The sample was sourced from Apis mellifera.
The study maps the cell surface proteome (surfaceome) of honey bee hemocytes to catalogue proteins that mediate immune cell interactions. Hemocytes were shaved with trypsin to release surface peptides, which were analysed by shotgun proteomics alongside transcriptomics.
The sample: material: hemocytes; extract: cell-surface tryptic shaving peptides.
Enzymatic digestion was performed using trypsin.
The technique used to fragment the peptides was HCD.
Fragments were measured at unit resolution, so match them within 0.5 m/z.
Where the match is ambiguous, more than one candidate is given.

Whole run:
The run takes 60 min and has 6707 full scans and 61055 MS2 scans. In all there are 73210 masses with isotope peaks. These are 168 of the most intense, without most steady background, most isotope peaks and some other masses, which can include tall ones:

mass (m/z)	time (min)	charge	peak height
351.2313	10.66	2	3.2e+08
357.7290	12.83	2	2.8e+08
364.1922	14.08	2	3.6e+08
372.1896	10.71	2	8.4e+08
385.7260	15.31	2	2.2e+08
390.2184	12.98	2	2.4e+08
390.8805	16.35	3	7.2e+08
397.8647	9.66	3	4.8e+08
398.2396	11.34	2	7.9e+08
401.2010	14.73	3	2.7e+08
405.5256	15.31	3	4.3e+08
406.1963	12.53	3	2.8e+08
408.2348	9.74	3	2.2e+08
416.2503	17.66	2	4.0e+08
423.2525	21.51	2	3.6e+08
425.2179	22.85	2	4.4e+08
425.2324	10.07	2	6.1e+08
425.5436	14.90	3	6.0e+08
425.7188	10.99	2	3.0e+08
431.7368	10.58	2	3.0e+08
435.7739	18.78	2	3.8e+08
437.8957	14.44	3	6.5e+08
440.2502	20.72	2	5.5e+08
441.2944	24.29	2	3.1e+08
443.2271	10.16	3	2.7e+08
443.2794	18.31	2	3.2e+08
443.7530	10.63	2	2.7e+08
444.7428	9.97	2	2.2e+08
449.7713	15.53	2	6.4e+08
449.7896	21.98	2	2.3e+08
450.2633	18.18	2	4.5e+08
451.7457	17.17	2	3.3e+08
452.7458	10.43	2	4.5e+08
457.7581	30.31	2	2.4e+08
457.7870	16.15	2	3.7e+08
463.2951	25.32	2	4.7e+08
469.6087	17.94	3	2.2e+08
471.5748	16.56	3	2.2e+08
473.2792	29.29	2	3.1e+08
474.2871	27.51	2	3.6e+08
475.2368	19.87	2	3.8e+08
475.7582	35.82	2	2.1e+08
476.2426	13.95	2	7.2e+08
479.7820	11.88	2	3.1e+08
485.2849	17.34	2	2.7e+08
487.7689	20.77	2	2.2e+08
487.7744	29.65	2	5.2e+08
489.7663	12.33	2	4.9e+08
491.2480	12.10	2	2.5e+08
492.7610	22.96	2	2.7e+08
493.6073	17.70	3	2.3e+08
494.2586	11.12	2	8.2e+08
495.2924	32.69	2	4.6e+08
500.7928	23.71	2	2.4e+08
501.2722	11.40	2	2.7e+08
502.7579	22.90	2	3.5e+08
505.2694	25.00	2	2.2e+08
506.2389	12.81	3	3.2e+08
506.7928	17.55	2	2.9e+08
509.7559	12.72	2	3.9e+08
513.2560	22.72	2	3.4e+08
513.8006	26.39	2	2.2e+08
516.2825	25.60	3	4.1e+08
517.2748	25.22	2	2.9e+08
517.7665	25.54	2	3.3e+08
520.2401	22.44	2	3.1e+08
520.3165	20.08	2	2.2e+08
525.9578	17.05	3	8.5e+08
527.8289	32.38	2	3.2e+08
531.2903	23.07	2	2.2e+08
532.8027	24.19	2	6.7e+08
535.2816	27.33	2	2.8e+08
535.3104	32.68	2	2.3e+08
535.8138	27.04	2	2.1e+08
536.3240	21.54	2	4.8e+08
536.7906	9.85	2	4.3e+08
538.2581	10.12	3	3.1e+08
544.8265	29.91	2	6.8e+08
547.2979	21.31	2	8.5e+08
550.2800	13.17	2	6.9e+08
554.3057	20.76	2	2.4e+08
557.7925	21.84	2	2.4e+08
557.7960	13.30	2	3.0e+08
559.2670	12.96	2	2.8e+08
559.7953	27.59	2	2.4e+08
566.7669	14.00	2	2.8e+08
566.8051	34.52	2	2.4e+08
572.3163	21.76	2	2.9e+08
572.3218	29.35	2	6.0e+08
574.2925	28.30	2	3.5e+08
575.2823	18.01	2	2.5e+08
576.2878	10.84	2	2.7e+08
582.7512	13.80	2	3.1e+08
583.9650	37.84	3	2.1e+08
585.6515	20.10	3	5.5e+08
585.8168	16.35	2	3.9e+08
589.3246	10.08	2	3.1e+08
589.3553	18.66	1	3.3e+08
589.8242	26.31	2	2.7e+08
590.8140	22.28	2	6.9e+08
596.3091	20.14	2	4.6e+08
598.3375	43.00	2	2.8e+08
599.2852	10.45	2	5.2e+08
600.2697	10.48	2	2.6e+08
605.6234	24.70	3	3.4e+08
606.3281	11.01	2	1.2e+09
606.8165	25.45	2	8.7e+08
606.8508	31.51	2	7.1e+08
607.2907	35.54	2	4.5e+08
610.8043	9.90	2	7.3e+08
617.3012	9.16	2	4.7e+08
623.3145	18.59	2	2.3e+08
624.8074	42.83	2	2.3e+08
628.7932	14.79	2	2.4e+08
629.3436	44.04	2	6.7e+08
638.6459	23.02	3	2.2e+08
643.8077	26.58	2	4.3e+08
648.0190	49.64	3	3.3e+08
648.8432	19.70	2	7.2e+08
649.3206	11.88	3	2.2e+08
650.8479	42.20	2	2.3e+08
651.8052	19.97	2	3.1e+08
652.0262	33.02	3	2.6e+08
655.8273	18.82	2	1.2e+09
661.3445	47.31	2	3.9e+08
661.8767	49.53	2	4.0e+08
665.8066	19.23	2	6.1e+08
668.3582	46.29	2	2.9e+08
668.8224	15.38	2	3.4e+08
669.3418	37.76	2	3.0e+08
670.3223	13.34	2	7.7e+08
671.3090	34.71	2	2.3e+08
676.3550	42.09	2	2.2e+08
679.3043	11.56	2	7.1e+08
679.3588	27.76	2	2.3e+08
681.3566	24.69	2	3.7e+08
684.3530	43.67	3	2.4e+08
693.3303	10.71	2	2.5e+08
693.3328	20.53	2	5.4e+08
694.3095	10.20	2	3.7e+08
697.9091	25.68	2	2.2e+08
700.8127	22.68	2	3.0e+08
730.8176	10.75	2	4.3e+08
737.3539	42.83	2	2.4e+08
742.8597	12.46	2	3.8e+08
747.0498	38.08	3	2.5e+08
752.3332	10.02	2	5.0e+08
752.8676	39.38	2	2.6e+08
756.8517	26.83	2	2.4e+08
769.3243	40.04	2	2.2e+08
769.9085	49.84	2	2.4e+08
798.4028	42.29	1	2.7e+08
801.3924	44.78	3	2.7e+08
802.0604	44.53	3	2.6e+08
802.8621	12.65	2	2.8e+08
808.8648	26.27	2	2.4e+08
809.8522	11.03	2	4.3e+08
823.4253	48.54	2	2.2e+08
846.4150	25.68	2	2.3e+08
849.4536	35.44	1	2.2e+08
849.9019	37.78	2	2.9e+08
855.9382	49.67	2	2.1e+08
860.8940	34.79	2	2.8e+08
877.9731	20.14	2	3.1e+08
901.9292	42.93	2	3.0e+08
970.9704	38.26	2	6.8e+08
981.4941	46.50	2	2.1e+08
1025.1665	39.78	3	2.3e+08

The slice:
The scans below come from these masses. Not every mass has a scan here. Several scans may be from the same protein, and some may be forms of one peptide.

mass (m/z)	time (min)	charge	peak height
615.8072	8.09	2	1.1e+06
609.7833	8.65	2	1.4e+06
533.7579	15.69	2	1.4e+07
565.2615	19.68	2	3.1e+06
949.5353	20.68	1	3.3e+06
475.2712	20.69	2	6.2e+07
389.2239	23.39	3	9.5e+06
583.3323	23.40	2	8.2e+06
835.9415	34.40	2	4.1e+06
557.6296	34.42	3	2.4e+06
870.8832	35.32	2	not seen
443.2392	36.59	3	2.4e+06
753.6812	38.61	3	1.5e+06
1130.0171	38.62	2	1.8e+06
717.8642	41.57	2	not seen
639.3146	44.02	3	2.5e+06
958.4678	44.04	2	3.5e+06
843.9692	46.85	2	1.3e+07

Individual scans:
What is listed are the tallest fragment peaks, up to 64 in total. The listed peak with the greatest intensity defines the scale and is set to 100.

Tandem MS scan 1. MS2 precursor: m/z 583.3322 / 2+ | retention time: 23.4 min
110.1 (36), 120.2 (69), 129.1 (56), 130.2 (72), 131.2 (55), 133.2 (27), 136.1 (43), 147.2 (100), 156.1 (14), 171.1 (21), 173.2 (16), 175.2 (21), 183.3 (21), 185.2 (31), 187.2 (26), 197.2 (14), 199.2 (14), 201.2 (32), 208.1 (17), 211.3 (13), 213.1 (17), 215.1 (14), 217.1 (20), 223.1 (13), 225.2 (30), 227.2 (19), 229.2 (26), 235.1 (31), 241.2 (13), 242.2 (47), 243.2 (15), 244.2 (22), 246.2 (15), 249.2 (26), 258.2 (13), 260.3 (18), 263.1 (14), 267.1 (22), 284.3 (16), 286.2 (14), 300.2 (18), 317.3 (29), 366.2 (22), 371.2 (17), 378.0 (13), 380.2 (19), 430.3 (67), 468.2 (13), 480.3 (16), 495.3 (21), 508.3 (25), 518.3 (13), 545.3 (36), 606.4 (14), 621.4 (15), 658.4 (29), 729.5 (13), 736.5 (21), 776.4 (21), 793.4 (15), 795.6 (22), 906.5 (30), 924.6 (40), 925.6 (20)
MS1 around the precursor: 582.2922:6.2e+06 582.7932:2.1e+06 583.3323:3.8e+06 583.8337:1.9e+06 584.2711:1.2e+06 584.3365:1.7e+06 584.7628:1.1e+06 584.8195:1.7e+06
Identified fragments:
m/z 110.1: immonium H
m/z 129.1: y1-H2O+
m/z 130.2: y1-NH3+
m/z 147.2: y1+
m/z 225.2: b2-NH3+
m/z 242.2: b2+
m/z 260.3: y2+
m/z 300.2: y3-NH3+
m/z 317.3: y3+
m/z 371.2: b3+
m/z 430.3: y4+
m/z 480.3: a4+
m/z 508.3: b4+
m/z 545.3: y5+
m/z 621.4: b5+
m/z 658.4: y6+
m/z 736.5: b6+
m/z 795.6: y7+
m/z 906.5: b8+
m/z 924.6: y8+
m/z 925.6: y8+ isotope
Rank 1: IQEHIDLGIK
Confidence: confident, 99%
Other contenders: none in contention

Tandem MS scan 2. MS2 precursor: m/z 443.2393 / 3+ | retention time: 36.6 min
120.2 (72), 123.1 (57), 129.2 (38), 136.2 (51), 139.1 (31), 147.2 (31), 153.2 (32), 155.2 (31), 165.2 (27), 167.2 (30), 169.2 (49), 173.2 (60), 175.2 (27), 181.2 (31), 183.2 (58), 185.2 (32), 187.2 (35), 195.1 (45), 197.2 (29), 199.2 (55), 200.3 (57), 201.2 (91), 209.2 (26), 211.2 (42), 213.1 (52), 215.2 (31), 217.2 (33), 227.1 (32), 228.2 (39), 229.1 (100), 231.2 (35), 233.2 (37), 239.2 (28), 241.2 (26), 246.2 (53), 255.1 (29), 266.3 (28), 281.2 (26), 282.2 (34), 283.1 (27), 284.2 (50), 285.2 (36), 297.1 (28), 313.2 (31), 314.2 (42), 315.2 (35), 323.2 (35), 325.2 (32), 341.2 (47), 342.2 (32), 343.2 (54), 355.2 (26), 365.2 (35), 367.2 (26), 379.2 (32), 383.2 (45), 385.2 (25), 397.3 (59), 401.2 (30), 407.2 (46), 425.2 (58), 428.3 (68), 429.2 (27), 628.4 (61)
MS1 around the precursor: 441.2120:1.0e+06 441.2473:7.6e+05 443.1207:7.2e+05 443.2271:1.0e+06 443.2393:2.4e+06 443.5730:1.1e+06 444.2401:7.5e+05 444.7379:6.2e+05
Identified fragments:
m/z 147.2: y1+
m/z 246.2: b2+
m/z 266.3: y2-H2O+
m/z 284.2: y2+
m/z 341.2: y3+
m/z 385.2: b7-H2O++
m/z 428.3: y4+
m/z 429.2: y4+ isotope
m/z 628.4: y6+
Rank 1: MNIDLLSISGHK
Confidence: confident, 99%
Other contenders: none in contention

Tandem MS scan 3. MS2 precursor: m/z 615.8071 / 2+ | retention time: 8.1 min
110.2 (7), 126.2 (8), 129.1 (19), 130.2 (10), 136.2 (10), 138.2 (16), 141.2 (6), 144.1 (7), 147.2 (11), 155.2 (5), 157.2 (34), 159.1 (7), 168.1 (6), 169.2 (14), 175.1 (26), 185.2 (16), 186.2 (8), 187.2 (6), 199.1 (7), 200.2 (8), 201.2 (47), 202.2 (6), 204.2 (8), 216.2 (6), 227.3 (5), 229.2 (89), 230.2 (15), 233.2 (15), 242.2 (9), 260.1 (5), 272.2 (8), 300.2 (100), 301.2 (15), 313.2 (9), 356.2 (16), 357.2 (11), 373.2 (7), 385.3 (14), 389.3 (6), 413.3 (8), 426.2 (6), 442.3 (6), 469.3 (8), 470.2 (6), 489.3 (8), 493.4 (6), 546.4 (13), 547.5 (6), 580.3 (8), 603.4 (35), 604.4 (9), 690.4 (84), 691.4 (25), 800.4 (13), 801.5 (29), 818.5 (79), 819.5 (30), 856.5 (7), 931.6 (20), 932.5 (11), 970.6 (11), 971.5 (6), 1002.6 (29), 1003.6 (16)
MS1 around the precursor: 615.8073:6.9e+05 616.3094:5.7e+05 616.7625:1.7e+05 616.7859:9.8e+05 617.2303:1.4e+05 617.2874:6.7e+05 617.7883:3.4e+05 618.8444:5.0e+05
Identified fragments:
m/z 157.2: y1-H2O+
m/z 175.1: y1+
m/z 201.2: a2+
m/z 229.2: b2+
m/z 272.2: a3+
m/z 300.2: b3+
m/z 385.3: a4+
m/z 413.3: b4+
m/z 489.3: y4+
m/z 546.4: y5+
m/z 547.5: y5+ isotope
m/z 603.4: y6+
m/z 604.4: y6+ isotope
m/z 690.4: y7+
m/z 691.4: y7+ isotope
m/z 800.4: y8-H2O+
m/z 801.5: y8-NH3+
m/z 818.5: y8+
m/z 819.5: y8+ isotope
m/z 931.6: y9+
m/z 932.5: y9+ isotope
m/z 1002.6: y10+
m/z 1003.6: y10+ isotope
Rank 1: VEAIQSGGGQER
Confidence: confident, 99%
Other contenders: none in contention

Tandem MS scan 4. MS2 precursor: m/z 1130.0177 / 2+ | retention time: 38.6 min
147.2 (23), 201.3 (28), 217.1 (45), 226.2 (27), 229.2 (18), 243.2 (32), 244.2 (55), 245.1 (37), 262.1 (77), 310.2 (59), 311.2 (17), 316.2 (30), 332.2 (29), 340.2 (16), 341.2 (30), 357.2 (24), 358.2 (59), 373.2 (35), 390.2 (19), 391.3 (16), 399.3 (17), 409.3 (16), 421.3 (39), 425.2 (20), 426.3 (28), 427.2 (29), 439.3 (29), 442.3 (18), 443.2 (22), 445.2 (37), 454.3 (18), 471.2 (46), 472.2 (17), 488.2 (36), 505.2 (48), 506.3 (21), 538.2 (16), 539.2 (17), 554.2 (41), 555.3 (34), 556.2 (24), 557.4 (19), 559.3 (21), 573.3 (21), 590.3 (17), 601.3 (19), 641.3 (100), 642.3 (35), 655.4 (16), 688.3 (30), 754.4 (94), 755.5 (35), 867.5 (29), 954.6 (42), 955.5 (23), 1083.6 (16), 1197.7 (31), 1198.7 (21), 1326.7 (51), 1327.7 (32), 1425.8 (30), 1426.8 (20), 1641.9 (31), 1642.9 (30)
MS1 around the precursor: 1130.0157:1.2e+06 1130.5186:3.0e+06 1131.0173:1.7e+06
Identified fragments:
m/z 147.2: y1+
m/z 244.2: b2-H2O+
m/z 262.1: b2+
m/z 310.2: y2+
m/z 373.2: b3-NH3+
m/z 390.2: b3+
m/z 421.3: y3-H2O+
m/z 439.3: y3+
m/z 488.2: b4-NH3+
m/z 505.2: b4+
m/z 506.3: b4+ isotope
m/z 554.2: y4+
m/z 590.3: a5+
m/z 601.3: b5-NH3+
m/z 641.3: y5+
m/z 642.3: y5+ isotope
m/z 688.3: b6-NH3+
m/z 754.4: y6+
m/z 755.5: y6+ isotope
m/z 867.5: y7+
m/z 954.6: y8+
m/z 955.5: y8+ isotope
m/z 1083.6: y9+
m/z 1197.7: y10+
m/z 1198.7: y10+ isotope
m/z 1326.7: y11+
m/z 1327.7: y11+ isotope
m/z 1425.8: y12+
m/z 1426.8: y12+ isotope
m/z 1641.9: y14+
m/z 1642.9: y14+ isotope
Rank 1: FNQDLSEVENESILSDEYK
Confidence: confident, 99%
Other contenders: none in contention

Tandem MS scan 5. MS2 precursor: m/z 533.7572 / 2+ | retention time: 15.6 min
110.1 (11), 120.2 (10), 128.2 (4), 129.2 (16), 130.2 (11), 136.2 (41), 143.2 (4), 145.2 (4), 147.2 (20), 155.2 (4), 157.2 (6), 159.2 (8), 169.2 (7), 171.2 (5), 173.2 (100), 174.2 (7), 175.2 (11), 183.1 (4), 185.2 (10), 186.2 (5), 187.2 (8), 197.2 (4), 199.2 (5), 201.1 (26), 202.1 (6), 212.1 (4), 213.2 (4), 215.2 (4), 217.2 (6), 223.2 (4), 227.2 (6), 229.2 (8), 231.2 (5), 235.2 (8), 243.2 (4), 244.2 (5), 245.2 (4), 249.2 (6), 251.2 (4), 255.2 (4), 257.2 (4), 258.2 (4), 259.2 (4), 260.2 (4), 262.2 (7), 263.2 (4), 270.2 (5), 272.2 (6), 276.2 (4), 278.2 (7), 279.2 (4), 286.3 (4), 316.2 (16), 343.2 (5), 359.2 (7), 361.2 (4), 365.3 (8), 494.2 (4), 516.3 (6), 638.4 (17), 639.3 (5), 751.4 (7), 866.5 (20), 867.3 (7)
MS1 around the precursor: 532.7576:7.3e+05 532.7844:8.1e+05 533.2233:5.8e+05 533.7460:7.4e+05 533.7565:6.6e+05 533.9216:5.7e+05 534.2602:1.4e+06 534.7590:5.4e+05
Identified fragments: none made
Rank 1: unassigned

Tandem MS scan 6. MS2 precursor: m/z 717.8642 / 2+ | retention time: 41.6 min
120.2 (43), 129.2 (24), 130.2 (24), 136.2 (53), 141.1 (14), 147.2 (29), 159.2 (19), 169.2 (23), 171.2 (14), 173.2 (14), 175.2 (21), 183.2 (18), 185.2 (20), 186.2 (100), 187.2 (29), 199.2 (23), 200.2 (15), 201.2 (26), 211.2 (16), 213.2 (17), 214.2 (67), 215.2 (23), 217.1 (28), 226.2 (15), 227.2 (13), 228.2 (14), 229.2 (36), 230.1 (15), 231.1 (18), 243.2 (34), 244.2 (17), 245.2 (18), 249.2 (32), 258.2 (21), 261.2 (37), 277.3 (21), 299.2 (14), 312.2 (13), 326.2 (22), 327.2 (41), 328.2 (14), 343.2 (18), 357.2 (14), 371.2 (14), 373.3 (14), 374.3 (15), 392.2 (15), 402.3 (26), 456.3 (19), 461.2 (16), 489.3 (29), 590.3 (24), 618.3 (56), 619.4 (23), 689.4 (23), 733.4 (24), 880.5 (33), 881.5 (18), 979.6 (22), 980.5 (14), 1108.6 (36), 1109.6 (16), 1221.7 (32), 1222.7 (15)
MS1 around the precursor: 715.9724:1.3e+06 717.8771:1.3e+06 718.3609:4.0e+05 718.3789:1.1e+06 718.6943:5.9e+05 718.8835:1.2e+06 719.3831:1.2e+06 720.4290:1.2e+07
Identified fragments:
m/z 120.2: immonium F
m/z 175.2: y1+
m/z 186.2: a2+
m/z 214.2: b2+
m/z 299.2: a3+
m/z 327.2: b3+
m/z 402.3: y3+
m/z 456.3: b4+
m/z 733.4: y6+
m/z 880.5: y7+
m/z 881.5: y7+ isotope
m/z 979.6: y8+
m/z 980.5: y8+ isotope
m/z 1108.6: y9+
m/z 1109.6: y9+ isotope
m/z 1221.7: y10+
m/z 1222.7: y10+ isotope
Rank 1: NVIEVFSEDLNR
Confidence: confident, 99%
Other contenders: none in contention

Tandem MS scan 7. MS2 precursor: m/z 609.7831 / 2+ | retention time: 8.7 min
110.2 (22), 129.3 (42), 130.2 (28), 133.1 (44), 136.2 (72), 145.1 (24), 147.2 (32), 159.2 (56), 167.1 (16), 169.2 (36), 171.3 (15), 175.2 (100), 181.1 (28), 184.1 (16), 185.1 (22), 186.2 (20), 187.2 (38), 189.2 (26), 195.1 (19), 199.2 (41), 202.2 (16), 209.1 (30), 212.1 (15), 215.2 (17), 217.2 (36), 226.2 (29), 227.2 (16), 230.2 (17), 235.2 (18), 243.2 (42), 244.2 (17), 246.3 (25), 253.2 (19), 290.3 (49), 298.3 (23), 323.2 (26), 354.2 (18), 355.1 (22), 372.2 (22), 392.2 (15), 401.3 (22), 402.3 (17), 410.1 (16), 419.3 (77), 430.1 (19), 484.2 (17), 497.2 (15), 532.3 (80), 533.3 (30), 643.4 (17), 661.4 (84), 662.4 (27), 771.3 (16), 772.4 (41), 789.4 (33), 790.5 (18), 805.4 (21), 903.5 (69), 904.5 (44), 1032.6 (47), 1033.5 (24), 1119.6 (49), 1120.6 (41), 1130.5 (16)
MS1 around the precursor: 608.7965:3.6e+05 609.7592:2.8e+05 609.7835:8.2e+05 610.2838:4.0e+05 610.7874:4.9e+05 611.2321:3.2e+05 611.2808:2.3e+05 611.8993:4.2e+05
Identified fragments:
m/z 159.2: a2+
m/z 169.2: b2-H2O+
m/z 175.2: y1+
m/z 187.2: b2+
m/z 290.3: y2+
m/z 298.3: b3-H2O+
m/z 401.3: y3-H2O+
m/z 419.3: y3+
m/z 430.1: b4+
m/z 532.3: y4+
m/z 533.3: y4+ isotope
m/z 643.4: y5-H2O+
m/z 661.4: y5+
m/z 662.4: y5+ isotope
m/z 789.4: y6+
m/z 790.5: y6+ isotope
m/z 903.5: y7+
m/z 904.5: y7+ isotope
m/z 1032.6: y8+
m/z 1033.5: y8+ isotope
m/z 1119.6: y9+
m/z 1120.6: y9+ isotope
Rank 1: VSENQEIEDR
Confidence: confident, 99%
Other contenders: none in contention

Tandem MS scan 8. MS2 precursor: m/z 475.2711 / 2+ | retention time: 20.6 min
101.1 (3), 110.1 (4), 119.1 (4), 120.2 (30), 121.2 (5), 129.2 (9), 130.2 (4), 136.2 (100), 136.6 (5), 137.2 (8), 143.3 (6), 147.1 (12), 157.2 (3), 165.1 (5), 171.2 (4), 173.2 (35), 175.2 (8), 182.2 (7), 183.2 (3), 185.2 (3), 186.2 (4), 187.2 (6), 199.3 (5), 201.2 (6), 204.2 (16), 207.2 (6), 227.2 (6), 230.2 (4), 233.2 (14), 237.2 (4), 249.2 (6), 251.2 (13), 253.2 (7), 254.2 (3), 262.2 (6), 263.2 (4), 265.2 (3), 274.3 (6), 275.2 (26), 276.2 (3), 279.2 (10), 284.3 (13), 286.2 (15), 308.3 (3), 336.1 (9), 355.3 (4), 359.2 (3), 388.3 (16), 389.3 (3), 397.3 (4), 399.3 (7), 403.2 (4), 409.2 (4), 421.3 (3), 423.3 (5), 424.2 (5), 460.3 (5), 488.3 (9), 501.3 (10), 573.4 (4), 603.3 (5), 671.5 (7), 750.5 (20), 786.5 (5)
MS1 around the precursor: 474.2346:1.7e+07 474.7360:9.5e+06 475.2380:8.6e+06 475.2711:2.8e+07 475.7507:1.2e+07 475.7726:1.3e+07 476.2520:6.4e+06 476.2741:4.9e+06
Identified fragments:
m/z 147.1: y1+
m/z 187.2: y2-NH3+
m/z 204.2: y2+
m/z 251.2: a2+
m/z 275.2: y3+
m/z 279.2: b2+
m/z 336.1: b3+
m/z 388.3: y4+
m/z 389.3: y4+ isotope
m/z 421.3: a4+
m/z 501.3: y5+
m/z 671.5: y7+
m/z 786.5: y8+
Rank 1: YDGIIIAGK
Confidence: confident, 99%
Other contenders: none in contention

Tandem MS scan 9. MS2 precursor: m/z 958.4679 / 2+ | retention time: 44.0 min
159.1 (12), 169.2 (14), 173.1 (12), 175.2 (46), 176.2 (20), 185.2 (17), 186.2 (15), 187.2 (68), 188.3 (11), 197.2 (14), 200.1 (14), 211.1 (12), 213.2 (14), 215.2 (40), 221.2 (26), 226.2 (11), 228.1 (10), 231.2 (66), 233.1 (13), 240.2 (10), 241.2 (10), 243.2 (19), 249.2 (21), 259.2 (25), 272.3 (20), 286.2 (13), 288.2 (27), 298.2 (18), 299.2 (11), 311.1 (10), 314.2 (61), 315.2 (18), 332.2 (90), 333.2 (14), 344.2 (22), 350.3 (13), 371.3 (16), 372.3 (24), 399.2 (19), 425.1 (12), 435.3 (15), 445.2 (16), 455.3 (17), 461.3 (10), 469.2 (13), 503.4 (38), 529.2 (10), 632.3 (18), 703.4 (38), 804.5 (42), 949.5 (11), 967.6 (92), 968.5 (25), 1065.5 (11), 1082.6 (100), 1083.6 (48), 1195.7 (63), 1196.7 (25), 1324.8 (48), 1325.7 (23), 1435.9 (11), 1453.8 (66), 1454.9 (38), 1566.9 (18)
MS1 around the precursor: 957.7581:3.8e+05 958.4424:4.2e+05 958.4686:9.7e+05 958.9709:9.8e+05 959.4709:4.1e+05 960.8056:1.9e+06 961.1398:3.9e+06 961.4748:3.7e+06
Identified fragments:
m/z 175.2: y1+
m/z 221.2: a2+
m/z 231.2: b2-H2O+
m/z 249.2: b2+
m/z 288.2: y2+
m/z 332.2: b3-H2O+
m/z 350.3: b3+
m/z 371.3: y3-H2O+
m/z 372.3: y3-NH3+
m/z 435.3: a4+
m/z 445.2: b4-H2O+
m/z 503.4: y4+
m/z 632.3: y5+
m/z 703.4: y6+
m/z 804.5: y7+
m/z 967.6: y8+
m/z 968.5: y8+ isotope
m/z 1065.5: y9-NH3+
m/z 1082.6: y9+
m/z 1083.6: y9+ isotope
m/z 1195.7: y10+
m/z 1196.7: y10+ isotope
m/z 1324.8: y11+
m/z 1325.7: y11+ isotope
m/z 1453.8: y12+
m/z 1454.9: y12+ isotope
m/z 1566.9: y13+
Rank 1: FTTIEEIDYTAENTIR
Confidence: confident, 99%
Other contenders: none in contention

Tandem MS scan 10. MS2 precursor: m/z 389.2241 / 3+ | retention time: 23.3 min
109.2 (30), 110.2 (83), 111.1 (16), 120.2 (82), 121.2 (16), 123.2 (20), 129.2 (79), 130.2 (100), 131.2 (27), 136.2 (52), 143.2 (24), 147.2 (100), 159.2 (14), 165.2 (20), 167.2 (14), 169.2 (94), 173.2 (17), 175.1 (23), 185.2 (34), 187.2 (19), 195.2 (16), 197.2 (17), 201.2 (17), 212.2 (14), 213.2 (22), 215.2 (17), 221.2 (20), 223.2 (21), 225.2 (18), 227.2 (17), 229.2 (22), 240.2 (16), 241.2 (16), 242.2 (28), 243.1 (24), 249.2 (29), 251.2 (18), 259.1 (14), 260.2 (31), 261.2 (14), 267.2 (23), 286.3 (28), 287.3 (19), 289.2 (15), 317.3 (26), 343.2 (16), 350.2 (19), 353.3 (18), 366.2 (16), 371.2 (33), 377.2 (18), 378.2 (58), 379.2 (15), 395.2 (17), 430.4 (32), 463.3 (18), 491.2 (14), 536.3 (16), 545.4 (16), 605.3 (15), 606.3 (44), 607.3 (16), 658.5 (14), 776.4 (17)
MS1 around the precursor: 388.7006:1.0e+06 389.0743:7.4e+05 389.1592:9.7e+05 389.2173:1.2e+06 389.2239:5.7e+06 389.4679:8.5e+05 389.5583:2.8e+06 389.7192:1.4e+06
The same neutral mass as scan 1, in a different charge state and at about the same time. The peaks in common include that scan's b2+, b3+, y1+, y2+, y3+, y4+, y5+ and y6+.
Identified fragments:
m/z 110.2: immonium H
m/z 129.2: y1-H2O+
m/z 147.2: y1+
m/z 225.2: b2-NH3+
m/z 242.2: b2+
m/z 260.2: y2+
m/z 317.3: y3+
m/z 371.2: b3+
m/z 430.4: y4+
m/z 545.4: y5+
m/z 658.5: y6+
Rank 1: IQEHIDLGIK
Confidence: confident, 99%
Other contenders: none in contention

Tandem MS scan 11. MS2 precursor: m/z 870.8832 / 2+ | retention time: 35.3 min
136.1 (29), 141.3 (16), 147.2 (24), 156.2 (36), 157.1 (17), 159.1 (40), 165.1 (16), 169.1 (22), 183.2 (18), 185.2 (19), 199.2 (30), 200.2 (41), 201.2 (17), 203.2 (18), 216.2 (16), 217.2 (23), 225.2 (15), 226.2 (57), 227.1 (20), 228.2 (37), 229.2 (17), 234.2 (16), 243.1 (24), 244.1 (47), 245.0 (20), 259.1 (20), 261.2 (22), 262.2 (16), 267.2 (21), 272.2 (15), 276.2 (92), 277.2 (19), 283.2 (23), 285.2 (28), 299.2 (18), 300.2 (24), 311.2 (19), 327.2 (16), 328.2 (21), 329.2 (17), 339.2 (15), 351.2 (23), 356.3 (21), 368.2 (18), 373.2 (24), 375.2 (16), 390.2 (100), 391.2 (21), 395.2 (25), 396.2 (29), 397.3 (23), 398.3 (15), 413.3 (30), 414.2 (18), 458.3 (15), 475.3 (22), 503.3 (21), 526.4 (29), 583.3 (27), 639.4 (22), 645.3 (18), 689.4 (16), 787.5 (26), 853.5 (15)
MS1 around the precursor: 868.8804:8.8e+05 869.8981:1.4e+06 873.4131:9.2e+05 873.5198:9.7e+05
Identified fragments:
m/z 156.2: y1+
m/z 216.2: a2+
m/z 226.2: b2-H2O+
m/z 244.1: b2+
m/z 267.2: y2-H2O+
m/z 285.2: y2+
m/z 373.2: b3-H2O+
m/z 391.2: b3+
m/z 395.2: y3-H2O+
m/z 396.2: y3-NH3+
m/z 413.3: y3+
m/z 526.4: y4+
m/z 583.3: y5+
m/z 787.5: y7+
Rank 1: ENFSGTGNFGFGIQEH
Confidence: confident, 99%
Other contenders: none in contention

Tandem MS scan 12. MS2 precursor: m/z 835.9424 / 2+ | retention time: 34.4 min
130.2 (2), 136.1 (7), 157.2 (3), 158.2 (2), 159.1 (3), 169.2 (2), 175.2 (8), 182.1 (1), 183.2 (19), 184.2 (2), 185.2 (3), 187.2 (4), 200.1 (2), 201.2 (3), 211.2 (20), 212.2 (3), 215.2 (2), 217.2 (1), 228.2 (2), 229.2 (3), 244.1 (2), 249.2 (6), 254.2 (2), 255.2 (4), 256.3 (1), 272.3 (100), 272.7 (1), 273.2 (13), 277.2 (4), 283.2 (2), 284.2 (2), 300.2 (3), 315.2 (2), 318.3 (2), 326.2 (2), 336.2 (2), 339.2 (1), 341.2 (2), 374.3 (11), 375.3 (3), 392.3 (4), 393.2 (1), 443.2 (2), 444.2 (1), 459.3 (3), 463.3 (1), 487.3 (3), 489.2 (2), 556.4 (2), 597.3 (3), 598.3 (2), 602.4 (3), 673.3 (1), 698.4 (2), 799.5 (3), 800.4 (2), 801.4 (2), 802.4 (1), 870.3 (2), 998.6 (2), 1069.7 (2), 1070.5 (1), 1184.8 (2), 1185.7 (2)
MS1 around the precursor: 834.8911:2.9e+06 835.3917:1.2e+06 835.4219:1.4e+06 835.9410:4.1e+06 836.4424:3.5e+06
Identified fragments:
m/z 136.1: immonium Y
m/z 157.2: y1-H2O+
m/z 175.2: y1+
m/z 183.2: a2+
m/z 211.2: b2+
m/z 254.2: y2-H2O+
m/z 255.2: y2-NH3+
m/z 272.3: y2+
m/z 374.3: b3+
m/z 375.3: b3+ isotope
m/z 459.3: a4+
m/z 487.3: b4+
m/z 597.3: y5+
m/z 598.3: y5+ isotope
m/z 602.4: b5+
m/z 698.4: y6+
m/z 799.5: y7+
m/z 800.4: y7+ isotope
m/z 1184.8: y11+
Rank 1: PLYLDAQATTPIDPR
Confidence: confident, 99%
Other contenders: none in contention

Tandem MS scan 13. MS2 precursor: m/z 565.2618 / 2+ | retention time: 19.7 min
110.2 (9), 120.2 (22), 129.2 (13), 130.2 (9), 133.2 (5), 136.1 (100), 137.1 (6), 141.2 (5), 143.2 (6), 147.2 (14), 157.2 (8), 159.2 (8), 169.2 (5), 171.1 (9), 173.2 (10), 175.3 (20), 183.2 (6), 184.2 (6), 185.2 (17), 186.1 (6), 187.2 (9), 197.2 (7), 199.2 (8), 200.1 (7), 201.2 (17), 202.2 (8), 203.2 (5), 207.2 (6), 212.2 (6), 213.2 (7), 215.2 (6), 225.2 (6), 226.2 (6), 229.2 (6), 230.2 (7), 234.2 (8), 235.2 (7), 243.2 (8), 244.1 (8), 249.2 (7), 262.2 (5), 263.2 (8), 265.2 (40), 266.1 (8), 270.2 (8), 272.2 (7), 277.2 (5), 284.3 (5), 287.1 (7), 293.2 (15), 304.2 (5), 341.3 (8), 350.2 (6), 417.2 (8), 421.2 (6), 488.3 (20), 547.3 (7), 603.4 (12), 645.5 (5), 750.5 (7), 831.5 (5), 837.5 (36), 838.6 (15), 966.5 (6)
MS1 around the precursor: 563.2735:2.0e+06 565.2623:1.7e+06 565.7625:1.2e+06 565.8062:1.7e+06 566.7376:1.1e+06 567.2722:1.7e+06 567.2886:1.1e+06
Identified fragments:
m/z 120.2: immonium F
m/z 157.2: y1-H2O+
m/z 175.3: y1+
m/z 265.2: a2+
m/z 287.1: y2-NH3+
m/z 293.2: b2+
m/z 304.2: y2+
m/z 417.2: y3+
m/z 488.3: y4+
m/z 603.4: y5+
m/z 750.5: y6+
m/z 837.5: y7+
m/z 838.6: y7+ isotope
m/z 966.5: y8+
Rank 1: YESFDAIER
Confidence: confident, 99%
Other contenders: none in contention

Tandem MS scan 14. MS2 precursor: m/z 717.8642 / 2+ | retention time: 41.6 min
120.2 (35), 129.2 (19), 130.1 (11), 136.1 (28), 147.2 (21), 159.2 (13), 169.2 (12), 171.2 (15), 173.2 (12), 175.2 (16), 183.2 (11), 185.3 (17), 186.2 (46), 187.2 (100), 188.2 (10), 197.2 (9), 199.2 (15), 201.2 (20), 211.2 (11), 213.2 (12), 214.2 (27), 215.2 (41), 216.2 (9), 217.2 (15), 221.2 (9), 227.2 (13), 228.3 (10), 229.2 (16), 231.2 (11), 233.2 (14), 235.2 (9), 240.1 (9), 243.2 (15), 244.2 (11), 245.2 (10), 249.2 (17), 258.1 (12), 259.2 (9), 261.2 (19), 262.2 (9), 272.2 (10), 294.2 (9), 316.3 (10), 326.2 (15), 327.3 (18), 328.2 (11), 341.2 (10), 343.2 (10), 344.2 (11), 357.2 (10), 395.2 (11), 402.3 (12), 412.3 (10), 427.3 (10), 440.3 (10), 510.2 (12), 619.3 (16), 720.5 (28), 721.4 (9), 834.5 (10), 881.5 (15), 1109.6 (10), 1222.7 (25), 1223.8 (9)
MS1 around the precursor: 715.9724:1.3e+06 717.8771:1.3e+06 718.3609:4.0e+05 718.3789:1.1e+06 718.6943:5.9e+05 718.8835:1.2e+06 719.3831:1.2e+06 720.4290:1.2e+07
The same precursor as scan 6 and at about the same time. The peaks in common include scan 6's b2+, b3+, y1+ and y3+.
Identified fragments:
m/z 120.2: immonium F
m/z 175.2: y1+
m/z 186.2: a2+
m/z 197.2: b2-NH3+
m/z 214.2: b2+
m/z 272.2: y2-NH3+
m/z 327.3: b3+
m/z 402.3: y3+
Rank 1: NVIEVFSEDLNR
Confidence: probable, 90%
Other contenders: none in contention

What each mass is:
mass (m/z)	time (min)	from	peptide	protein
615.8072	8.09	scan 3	VEAIQSGGGQER	cysteine desulfurase (A0A7M7R4D9)
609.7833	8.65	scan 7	VSENQEIEDR	Nuclear cap-binding protein subunit 1 (A0A7M7H1F6)
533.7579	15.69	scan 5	unknown	-
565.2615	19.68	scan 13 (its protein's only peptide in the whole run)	YESFDAIER	Chloride channel CLIC-like protein 1 (A0A7M7IHZ6) (rests on one peptide)
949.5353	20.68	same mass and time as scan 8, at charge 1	YDGIIIAGK	60S ribosomal protein L11 (A0A7M7GKE3)
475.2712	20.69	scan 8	YDGIIIAGK	60S ribosomal protein L11 (A0A7M7GKE3)
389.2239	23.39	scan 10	IQEHIDLGIK	60S ribosomal protein L11 (A0A7M7GKE3)
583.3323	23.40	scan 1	IQEHIDLGIK	60S ribosomal protein L11 (A0A7M7GKE3)
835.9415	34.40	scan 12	PLYLDAQATTPIDPR	cysteine desulfurase (A0A7M7R4D9)
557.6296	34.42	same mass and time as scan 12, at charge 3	PLYLDAQATTPIDPR	cysteine desulfurase (A0A7M7R4D9)
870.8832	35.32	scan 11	ENFSGTGNFGFGIQEH	60S ribosomal protein L11 (A0A7M7GKE3)
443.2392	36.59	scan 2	MNIDLLSISGHK	cysteine desulfurase (A0A7M7R4D9)
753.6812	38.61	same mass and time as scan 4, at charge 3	FNQDLSEVENESILSDEYK	cysteine desulfurase (A0A7M7R4D9)
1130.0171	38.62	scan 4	FNQDLSEVENESILSDEYK	cysteine desulfurase (A0A7M7R4D9)
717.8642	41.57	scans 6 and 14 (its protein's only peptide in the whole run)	NVIEVFSEDLNR	Uncharacterized protein LOC725844 (A0A7M7G1Z6) (rests on one peptide)
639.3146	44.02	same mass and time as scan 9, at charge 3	FTTIEEIDYTAENTIR	cysteine desulfurase (A0A7M7R4D9)
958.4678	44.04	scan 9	FTTIEEIDYTAENTIR	cysteine desulfurase (A0A7M7R4D9)
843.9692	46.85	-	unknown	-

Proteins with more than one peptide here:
- Scans 1, 8, 10 and 11: 3 peptides of 60S ribosomal protein L11 (LOC726171, A0A7M7GKE3). These scans cover residues 117-138 and 190-198 of its 199 residues.
- Scans 2, 3, 4, 9 and 12: 5 peptides of cysteine desulfurase (410039, A0A7M7R4D9). These scans cover residues 23-41, 49-63, 238-249, 269-280 and 404-419 of its 448 residues.